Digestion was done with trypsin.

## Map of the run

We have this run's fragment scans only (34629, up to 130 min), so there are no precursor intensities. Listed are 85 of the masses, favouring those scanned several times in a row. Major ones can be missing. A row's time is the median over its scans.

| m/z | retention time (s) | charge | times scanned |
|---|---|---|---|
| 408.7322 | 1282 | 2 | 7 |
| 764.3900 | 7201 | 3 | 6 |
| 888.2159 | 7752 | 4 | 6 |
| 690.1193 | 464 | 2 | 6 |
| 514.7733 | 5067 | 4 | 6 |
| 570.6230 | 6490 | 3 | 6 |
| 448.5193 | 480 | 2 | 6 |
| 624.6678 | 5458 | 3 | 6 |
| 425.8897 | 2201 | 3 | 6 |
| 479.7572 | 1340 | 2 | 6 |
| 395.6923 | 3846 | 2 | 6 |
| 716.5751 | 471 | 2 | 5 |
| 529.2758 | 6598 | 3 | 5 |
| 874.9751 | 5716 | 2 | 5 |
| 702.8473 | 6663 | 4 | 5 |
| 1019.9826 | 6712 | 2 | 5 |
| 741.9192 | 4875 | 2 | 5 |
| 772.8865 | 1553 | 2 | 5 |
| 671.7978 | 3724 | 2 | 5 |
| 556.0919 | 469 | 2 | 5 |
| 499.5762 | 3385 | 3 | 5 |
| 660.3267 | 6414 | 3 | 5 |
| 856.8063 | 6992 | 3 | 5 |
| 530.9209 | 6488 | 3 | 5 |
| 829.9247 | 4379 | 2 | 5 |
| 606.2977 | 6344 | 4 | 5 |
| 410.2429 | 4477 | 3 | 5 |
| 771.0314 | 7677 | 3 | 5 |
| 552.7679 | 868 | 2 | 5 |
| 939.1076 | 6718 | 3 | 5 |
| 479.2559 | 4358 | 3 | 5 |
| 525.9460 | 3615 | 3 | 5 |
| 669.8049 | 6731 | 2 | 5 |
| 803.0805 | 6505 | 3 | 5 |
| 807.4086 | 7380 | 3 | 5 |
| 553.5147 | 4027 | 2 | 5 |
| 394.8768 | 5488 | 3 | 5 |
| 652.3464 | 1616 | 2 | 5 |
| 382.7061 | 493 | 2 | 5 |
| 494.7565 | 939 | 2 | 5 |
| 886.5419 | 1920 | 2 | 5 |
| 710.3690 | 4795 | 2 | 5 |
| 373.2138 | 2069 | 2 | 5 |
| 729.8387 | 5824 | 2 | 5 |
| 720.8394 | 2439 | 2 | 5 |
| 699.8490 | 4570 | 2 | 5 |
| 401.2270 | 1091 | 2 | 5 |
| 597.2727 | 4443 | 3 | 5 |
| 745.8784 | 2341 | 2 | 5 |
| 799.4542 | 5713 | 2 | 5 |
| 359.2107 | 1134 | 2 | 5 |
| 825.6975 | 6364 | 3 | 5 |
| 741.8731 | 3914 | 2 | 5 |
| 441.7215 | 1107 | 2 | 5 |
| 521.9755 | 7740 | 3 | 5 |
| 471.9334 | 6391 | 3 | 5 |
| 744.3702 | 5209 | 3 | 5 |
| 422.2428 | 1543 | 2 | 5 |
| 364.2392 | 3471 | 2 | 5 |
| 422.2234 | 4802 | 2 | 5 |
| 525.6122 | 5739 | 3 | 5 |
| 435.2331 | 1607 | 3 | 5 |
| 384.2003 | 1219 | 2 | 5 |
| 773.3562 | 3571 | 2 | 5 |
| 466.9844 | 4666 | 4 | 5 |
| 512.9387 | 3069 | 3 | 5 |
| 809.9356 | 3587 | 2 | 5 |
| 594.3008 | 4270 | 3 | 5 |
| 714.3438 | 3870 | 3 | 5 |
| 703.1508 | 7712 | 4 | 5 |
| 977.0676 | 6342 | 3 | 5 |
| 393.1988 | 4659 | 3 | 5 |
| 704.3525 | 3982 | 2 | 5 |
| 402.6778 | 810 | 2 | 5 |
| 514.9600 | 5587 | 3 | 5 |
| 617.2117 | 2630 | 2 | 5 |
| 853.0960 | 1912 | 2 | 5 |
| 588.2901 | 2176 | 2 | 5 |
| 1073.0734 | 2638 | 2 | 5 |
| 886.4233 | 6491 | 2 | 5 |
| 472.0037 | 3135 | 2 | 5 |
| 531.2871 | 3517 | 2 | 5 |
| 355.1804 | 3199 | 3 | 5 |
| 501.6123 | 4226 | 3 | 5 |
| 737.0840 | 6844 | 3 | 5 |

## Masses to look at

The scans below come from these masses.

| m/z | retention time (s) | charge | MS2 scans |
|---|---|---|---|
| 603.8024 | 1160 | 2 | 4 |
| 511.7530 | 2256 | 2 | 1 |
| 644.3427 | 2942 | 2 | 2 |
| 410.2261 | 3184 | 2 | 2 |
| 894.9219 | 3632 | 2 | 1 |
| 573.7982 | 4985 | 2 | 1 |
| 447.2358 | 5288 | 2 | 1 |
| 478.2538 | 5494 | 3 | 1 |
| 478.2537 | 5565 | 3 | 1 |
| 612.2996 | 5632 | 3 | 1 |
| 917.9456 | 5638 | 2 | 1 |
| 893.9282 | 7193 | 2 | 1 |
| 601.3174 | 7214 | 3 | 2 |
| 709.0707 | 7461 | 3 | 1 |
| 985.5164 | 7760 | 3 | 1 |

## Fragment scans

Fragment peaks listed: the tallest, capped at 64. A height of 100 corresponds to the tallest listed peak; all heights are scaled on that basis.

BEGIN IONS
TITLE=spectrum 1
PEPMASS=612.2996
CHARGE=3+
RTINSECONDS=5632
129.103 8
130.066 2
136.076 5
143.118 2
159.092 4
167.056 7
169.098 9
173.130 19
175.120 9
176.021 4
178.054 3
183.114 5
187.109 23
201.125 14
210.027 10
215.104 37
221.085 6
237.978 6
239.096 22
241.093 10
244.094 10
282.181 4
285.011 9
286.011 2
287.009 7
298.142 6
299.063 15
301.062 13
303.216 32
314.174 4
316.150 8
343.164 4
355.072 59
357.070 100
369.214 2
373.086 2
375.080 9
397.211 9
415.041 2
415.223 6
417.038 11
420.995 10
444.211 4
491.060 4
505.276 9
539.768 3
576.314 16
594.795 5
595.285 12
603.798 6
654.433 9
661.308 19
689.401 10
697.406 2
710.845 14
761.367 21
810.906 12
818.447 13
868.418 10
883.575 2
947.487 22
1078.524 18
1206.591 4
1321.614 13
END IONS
Suggested sequence: VDVTVDQMEELASDKR
Probability correct: 99%
Peaks accounted for: y1 175.120; y2 303.216; y4 505.276; y5 576.314; y6 689.401; y7 818.447; y8 947.487; y9 1078.524; y9²⁺ 539.768; y10 1206.591; y10²⁺ 603.798; y11 1321.614; y11²⁺ 661.308; y12²⁺ 710.845; y13²⁺ 761.367; y14²⁺ 810.906; y15²⁺ 868.418; b2 215.104; b3 314.174; b4 415.223; y10-H2O²⁺ 594.795; y10-NH3²⁺ 595.285; b4-H2O 397.211; a2 187.109; internal VT-CO 173.130; internal VT-H2O 183.114; internal VT 201.125; internal DQ 244.094; internal DVT-H2O 298.142; internal DVT 316.150; internal VDQ 343.164; internal TVDQ 444.211

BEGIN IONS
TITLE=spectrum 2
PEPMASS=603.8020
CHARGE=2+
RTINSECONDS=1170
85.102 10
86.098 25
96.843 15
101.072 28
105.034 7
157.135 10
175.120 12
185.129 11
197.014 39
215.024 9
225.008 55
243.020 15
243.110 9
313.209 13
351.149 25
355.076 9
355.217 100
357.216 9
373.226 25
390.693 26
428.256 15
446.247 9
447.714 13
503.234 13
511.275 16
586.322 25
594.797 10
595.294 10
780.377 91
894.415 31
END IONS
Suggested sequence: LAQNPGDHQAR
Probability correct: 90%
Peaks accounted for: y1 175.120; y4 511.275; y7 780.377; y7²⁺ 390.693; y8 894.415; y8²⁺ 447.714; b2 185.129; y9-NH3²⁺ 503.234; a2 157.135; precursor-H2O²⁺ 594.797; precursor-NH3²⁺ 595.294; immonium L/I 86.098; immonium Q 101.072

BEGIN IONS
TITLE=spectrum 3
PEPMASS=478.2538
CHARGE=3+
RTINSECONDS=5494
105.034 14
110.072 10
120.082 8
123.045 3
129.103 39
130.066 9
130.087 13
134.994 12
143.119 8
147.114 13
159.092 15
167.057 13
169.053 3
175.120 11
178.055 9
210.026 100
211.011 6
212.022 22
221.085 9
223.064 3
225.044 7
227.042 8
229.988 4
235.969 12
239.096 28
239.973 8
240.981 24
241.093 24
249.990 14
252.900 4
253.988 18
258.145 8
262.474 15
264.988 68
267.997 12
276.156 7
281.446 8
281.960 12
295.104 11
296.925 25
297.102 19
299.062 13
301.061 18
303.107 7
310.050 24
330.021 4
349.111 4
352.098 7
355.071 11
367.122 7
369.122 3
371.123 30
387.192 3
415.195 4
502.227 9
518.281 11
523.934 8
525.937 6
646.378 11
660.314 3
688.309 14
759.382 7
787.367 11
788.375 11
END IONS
Suggested sequence: REESWVKLEEK
Probability correct: 90%
Peaks accounted for: y1 147.114; y2 276.156; y4 518.281; y5 646.378; b3 415.195; b4 502.227; b5 688.309; b6 787.367; y1-H2O 129.103; y1-NH3 130.087; y2-H2O 258.145; y2-NH3²⁺ 130.066; a3 387.192; a5 660.314; a6 759.382; immonium W 159.092

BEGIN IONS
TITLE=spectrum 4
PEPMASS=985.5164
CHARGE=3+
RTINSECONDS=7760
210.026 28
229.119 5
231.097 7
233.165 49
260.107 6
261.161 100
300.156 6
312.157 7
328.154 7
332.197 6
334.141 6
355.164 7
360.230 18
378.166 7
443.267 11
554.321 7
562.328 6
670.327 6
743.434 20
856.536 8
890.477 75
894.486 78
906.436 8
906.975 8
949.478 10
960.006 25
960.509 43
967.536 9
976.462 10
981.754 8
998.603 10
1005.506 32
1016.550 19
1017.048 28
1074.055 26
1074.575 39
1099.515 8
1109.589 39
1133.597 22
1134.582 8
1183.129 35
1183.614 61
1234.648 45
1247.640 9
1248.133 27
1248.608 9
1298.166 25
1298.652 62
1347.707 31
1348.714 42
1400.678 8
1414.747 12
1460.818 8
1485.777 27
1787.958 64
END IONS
Suggested sequence: IFVTEFADLMPETLITKDPAEVTAFR
Probability correct: 99%
Peaks accounted for: y8 890.477; y9 1005.506; y10 1133.597; y11 1234.648; y13 1460.818; y16 1787.958; y16²⁺ 894.486; y17²⁺ 960.006; y18²⁺ 1016.550; y19²⁺ 1074.055; y20²⁺ 1109.589; y22²⁺ 1247.640; y23²⁺ 1298.166; b2 261.161; b3 360.230; b4-H2O 443.267; a2 233.165; internal DL 229.119; internal TE 231.097; internal ADL 300.156; internal PET 328.154; internal FAD 334.141; internal TEF 378.166; internal PETLI 554.321; y17²⁺ M+1 960.509; y18²⁺ M+1 1017.048

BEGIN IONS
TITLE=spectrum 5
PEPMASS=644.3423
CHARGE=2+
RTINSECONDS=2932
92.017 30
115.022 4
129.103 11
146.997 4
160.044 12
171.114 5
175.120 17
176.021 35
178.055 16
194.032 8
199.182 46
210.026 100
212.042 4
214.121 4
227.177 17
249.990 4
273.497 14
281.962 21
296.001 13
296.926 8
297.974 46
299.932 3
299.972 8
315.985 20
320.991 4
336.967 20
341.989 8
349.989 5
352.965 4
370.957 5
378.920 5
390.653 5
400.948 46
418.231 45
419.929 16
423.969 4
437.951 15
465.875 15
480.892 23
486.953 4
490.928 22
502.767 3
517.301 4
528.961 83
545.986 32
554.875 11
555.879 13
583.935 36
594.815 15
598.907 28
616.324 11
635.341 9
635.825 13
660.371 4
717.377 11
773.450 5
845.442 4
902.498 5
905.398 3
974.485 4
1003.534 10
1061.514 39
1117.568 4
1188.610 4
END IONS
Suggested sequence: IISEQAEVPSSK
Probability correct: 99%
Peaks accounted for: y4 418.231; y5 517.301; y7 717.377; y8 845.442; y9 974.485; y10 1061.514; b2 227.177; y1-H2O 129.103; a2 199.182; precursor-H2O²⁺ 635.341

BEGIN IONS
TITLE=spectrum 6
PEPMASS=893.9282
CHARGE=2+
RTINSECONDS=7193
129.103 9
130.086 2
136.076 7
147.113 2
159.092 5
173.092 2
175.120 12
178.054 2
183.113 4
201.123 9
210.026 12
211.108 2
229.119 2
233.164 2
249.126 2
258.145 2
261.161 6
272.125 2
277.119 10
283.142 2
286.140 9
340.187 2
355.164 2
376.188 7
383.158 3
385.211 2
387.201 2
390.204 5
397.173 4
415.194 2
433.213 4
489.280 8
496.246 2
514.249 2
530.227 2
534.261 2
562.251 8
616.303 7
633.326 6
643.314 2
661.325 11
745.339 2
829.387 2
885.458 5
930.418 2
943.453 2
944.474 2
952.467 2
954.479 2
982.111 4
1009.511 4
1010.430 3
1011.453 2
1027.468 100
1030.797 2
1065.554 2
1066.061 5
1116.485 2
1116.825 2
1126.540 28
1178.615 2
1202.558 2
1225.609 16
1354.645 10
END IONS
Suggested sequence: GDLFEVVPGQMFYER
Probability correct: 99%
Peaks accounted for: y1 175.120; y5 745.339; y7 930.418; y8 1027.468; y9 1126.540; y10 1225.609; y11 1354.645; b3 286.140; b4 433.213; b5 562.251; b6 661.325; y8-NH3 1010.430; b4-H2O 415.194; b6-H2O 643.314; a3 258.145; a5 534.261; a6 633.326; internal DL-CO 201.123; internal DL 229.119; internal LF-CO 233.164; internal FE-CO 249.126; internal LF 261.161; internal FE 277.119; internal PGQ 283.142; internal DLF 376.188; internal LFE 390.204; immonium Y 136.076

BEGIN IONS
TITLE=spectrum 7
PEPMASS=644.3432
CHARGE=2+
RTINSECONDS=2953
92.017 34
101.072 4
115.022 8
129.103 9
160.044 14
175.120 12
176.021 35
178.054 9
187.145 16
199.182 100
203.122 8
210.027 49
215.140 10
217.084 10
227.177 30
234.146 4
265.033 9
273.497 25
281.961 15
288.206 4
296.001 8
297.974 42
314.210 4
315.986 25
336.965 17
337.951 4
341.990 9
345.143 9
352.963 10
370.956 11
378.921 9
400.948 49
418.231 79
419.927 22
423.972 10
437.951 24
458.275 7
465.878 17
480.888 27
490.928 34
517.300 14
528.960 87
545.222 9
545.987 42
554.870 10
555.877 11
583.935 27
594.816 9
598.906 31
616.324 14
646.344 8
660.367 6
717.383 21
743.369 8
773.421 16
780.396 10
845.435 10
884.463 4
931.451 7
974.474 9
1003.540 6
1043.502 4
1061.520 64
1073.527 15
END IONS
The same precursor as scan 5 and at about the same time. The peaks in common include scan 5's b2, y4, y5, y7, y8 and y10.
Suggested sequence: IISEQAEVPSSK
Probability correct: 99%
Peaks accounted for: y2 234.146; y4 418.231; y5 517.300; y6 646.344; y7 717.383; y8 845.435; y10 1061.520; b2 227.177; b3 314.210; y1-H2O 129.103; y10-H2O 1043.502; a2 199.182; internal SEQ 345.143; immonium Q 101.072

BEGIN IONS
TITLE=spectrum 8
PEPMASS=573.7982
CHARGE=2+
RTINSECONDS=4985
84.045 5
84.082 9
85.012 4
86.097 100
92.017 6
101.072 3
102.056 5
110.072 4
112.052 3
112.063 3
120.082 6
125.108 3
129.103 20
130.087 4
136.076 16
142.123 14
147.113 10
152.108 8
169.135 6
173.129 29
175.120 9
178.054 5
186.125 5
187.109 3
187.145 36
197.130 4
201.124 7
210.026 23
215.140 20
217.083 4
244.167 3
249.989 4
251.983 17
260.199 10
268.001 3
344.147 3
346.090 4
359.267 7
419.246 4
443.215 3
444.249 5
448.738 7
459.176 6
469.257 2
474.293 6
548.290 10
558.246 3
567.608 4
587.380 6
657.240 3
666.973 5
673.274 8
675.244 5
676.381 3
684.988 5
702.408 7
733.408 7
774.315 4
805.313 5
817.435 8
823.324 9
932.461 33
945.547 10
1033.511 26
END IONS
Suggested sequence: LTDDDLDVIK
Probability correct: 99%
Peaks accounted for: y1 147.113; y2 260.199; y3 359.267; y4 474.293; y5 587.380; y6 702.408; y7 817.435; y8 932.461; y9 1033.511; b2 215.140; y1-H2O 129.103; y1-NH3 130.087; b2-H2O 197.130; a2 187.145; internal TD 217.083; internal DDL 344.147; internal DDD 346.090; internal DLDV 443.215; internal DDDL 459.176; immonium K-NH3 84.082; immonium L/I 86.097

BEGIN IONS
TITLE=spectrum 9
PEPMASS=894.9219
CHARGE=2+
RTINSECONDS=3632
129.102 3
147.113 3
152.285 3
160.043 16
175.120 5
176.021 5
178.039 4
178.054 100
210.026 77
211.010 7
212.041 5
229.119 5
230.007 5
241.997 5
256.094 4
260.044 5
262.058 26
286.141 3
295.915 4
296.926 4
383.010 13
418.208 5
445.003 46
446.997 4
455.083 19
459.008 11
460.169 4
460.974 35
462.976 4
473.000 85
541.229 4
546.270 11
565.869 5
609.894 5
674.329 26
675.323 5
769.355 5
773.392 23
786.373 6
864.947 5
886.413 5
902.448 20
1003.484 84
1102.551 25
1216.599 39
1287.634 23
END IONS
Suggested sequence: LDGSEANVTEVQQNER
Probability correct: 99%
Peaks accounted for: y1 175.120; y3 418.208; y4 546.270; y5 674.329; y6 773.392; y7 902.448; y8 1003.484; y9 1102.551; y10 1216.599; y11 1287.634; b2 229.119; b3 286.141; b8 786.373; precursor-NH3²⁺ 886.413

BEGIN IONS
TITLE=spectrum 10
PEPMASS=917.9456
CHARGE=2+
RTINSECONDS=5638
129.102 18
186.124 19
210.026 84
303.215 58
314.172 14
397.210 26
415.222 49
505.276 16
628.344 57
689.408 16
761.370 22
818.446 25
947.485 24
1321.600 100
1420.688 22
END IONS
Same neutral mass as scan 1, at another charge and at about the same time. The peaks in common include scan 1's b4, y2, y4, y6, y7, y8, y11 and y13²⁺.
Suggested sequence: VDVTVDQMEELASDKR
Probability correct: 90%
Peaks accounted for: y2 303.215; y4 505.276; y6 689.408; y7 818.446; y8 947.485; y11 1321.600; y12 1420.688; y13²⁺ 761.370; b3 314.172; b4 415.222; b4-H2O 397.210

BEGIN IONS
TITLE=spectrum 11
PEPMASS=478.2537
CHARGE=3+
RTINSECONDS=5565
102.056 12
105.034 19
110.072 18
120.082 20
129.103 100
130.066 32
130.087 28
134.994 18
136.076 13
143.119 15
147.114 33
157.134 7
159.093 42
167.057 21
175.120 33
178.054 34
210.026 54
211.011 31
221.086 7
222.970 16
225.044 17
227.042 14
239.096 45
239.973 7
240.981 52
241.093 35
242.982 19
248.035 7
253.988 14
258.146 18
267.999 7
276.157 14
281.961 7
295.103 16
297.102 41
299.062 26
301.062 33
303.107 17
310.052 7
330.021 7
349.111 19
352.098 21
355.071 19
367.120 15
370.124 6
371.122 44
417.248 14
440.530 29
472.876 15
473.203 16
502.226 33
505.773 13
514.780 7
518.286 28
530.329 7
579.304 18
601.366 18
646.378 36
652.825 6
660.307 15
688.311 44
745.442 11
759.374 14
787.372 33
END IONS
The same precursor as scan 3. The peaks in common include scan 3's b4, b5, b6, y1, y2, y4 and y5.
Suggested sequence: REESWVKLEEK
Probability correct: 99%
Peaks accounted for: y1 147.114; y2 276.157; y4 518.286; y5 646.378; y6 745.442; b4 502.226; b5 688.311; b6 787.372; b8²⁺ 514.780; b9²⁺ 579.304; y1-H2O 129.103; y1-NH3 130.087; y2-H2O 258.146; y2-NH3²⁺ 130.066; b8-H2O²⁺ 505.773; immonium E 102.056; immonium W 159.093

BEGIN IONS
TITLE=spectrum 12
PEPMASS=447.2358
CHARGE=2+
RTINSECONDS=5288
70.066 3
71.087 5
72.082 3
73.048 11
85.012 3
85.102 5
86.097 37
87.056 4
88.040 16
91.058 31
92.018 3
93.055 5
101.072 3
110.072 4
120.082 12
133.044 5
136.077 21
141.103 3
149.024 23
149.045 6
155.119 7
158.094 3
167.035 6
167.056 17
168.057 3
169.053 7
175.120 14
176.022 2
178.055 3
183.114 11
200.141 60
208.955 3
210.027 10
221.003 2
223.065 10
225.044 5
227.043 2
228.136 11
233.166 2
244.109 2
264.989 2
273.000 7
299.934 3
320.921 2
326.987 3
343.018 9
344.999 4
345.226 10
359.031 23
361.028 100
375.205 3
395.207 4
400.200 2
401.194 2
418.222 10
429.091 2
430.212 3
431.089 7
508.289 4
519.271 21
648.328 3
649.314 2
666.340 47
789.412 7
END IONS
Suggested sequence: NLFTGWR
Probability correct: 95%
Peaks accounted for: y1 175.120; y3 418.222; y4 519.271; y5 666.340; b2 228.136; b3 375.205; y1-NH3 158.094; y3-NH3 401.194; y5-H2O 648.328; y5-NH3 649.314; a1 87.056; a2 200.141; immonium L/I 86.097; immonium F 120.082

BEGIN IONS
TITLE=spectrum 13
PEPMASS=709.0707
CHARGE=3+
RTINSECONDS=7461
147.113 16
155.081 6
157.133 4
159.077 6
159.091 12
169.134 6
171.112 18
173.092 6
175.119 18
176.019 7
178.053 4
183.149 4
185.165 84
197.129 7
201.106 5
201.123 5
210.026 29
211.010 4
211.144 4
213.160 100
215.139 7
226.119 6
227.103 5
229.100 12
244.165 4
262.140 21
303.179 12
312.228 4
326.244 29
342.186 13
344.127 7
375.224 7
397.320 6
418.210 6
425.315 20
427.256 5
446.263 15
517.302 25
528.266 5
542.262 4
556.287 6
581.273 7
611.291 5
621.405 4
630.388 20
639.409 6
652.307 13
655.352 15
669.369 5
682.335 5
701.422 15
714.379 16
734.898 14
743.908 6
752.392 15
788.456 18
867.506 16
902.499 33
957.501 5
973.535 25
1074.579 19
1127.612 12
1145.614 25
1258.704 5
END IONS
Suggested sequence: LVIVVDPMLATANSAIAAIDK
Probability correct: 99%
Peaks accounted for: y1 147.113; y2 262.140; y3 375.224; y4 446.263; y5 517.302; y6 630.388; y7 701.422; y8 788.456; y9 902.499; y10 973.535; y11 1074.579; y12 1145.614; y13 1258.704; y15²⁺ 743.908; b2 213.160; b3 326.244; b4 425.315; b6 639.409; b8 867.506; y12-H2O 1127.612; y15-H2O²⁺ 734.898; b6-H2O 621.405; a2 185.165; a4 397.320; internal AT-H2O 155.081; internal SA 159.077; internal AT 173.092; internal PM-CO 201.106; internal PM 229.100; internal VIV 312.228; internal PML 342.186; internal DPM 344.127; internal IVVD 427.256

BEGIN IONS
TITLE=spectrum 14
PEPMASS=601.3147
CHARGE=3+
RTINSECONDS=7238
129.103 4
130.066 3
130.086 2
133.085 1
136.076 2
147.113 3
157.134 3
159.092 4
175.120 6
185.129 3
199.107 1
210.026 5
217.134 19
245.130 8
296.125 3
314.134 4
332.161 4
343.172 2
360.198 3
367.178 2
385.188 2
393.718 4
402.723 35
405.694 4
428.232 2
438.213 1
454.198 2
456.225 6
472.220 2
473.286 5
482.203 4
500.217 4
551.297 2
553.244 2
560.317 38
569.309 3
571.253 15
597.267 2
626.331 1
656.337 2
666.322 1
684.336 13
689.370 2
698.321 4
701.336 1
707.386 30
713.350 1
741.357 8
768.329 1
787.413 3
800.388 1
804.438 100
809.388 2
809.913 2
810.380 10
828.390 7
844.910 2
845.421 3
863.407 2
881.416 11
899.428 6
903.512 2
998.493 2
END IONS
Suggested sequence: DPTWALGSAVPFSLNAR
Probability correct: 99%
Peaks accounted for: y1 175.120; y3 360.198; y4 473.286; y5 560.317; y6 707.386; y7 804.438; y7²⁺ 402.723; y8 903.512; b3 314.134; b4 500.217; b5 571.253; b6 684.336; b7 741.357; b8 828.390; b9 899.428; b10 998.493; y3-NH3 343.172; y6-H2O 689.370; y7-NH3 787.413; y7-H2O²⁺ 393.718; b3-H2O 296.125; b4-H2O 482.203; b5-H2O 553.244; b6-H2O 666.322; b8-H2O 810.380; b9-H2O 881.416; a4 472.220; internal AL-CO 157.134; internal AL 185.129; internal PT 199.107; internal PF-CO 217.134; internal PF 245.130; internal PFS 332.161; internal PTW-H2O 367.178; internal PTW 385.188; internal WALG 428.232; internal PTWA 456.225; internal PTWAL 569.309; internal PTWALG 626.331; immonium W 159.092

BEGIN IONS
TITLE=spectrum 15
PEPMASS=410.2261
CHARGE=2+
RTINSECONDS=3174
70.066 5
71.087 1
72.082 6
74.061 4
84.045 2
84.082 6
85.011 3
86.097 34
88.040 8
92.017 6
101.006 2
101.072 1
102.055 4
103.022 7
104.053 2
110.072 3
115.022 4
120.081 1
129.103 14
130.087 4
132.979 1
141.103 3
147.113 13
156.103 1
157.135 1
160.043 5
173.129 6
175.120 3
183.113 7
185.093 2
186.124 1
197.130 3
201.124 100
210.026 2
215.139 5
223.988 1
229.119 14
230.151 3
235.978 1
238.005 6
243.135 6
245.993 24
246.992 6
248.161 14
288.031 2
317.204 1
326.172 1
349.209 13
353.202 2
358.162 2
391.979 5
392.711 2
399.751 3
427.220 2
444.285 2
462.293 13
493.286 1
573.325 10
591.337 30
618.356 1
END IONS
Suggested sequence: DLELTTK
Probability correct: 99%
Peaks accounted for: y1 147.113; y2 248.161; y3 349.209; y4 462.293; y5 591.337; b2 229.119; b3 358.162; y1-H2O 129.103; y1-NH3 130.087; y2-H2O 230.151; y4-H2O 444.285; y5-H2O 573.325; a1 88.040; a2 201.124; internal LT-H2O 197.130; internal LT 215.139; internal LE 243.135; immonium T 74.061; immonium E-H2O 84.045; immonium K-NH3 84.082; immonium L/I 86.097; immonium E 102.055

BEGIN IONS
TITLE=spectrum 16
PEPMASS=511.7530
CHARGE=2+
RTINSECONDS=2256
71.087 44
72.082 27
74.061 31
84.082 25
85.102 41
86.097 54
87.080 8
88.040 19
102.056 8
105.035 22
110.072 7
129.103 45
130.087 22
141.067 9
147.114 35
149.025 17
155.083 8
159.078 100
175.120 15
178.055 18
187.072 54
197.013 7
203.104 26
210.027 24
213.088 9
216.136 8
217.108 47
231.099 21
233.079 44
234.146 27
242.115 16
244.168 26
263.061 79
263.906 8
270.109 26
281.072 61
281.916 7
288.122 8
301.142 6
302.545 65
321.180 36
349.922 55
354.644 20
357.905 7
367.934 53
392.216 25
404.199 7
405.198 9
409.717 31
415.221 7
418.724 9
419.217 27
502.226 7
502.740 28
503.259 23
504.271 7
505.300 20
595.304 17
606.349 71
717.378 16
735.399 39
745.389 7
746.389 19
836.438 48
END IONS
Suggested sequence: DATETLASSK
Probability correct: 99%
Peaks accounted for: y1 147.114; y2 234.146; y3 321.180; y4 392.216; y5 505.300; y6 606.349; y7 735.399; y8 836.438; y8²⁺ 418.724; b2 187.072; b3 288.122; y1-H2O 129.103; y1-NH3 130.087; y2-H2O 216.136; y7-H2O 717.378; y8-H2O²⁺ 409.717; b3-H2O 270.109; a1 88.040; a2 159.078; internal ETLA 415.221; immonium T 74.061; immonium K-NH3 84.082; immonium L/I 86.097; immonium E 102.056

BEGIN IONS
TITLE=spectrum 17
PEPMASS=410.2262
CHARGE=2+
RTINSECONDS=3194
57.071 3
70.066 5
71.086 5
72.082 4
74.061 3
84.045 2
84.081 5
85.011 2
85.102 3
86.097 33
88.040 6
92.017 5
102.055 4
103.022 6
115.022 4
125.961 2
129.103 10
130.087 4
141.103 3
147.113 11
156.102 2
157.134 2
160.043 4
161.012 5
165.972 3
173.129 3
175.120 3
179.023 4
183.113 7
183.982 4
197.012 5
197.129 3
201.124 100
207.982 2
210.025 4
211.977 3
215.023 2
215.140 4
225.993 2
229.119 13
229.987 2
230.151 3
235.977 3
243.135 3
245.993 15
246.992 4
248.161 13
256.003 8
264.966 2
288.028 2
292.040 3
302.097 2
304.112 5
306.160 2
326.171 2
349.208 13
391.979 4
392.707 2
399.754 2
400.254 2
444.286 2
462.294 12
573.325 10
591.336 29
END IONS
Same precursor as scan 15 and at about the same time. Shared peaks include that scan's b2, y1, y2, y3, y4 and y5.
Suggested sequence: DLELTTK
Probability correct: 99%
Peaks accounted for: y1 147.113; y2 248.161; y3 349.208; y4 462.294; y5 591.336; b2 229.119; y1-H2O 129.103; y1-NH3 130.087; y2-H2O 230.151; y4-H2O 444.286; y5-H2O 573.325; a1 88.040; a2 201.124; internal LT-H2O 197.129; internal LT 215.140; internal LE 243.135; immonium T 74.061; immonium E-H2O 84.045; immonium K-NH3 84.081; immonium L/I 86.097; immonium E 102.055

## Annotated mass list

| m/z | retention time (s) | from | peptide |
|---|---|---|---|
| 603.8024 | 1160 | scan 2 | LAQNPGDHQAR |
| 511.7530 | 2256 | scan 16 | DATETLASSK |
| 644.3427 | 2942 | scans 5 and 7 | IISEQAEVPSSK |
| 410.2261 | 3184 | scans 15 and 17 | DLELTTK |
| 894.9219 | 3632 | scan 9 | LDGSEANVTEVQQNER |
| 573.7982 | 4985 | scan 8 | LTDDDLDVIK |
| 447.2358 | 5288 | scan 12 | NLFTGWR |
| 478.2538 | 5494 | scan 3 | REESWVKLEEK |
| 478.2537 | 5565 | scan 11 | REESWVKLEEK |
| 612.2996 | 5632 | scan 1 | VDVTVDQMEELASDKR |
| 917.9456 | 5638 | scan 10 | VDVTVDQMEELASDKR |
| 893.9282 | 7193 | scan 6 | GDLFEVVPGQMFYER |
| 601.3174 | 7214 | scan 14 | DPTWALGSAVPFSLNAR |
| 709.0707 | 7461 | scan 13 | LVIVVDPMLATANSAIAAIDK |
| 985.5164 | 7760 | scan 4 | IFVTEFADLMPETLITKDPAEVTAFR |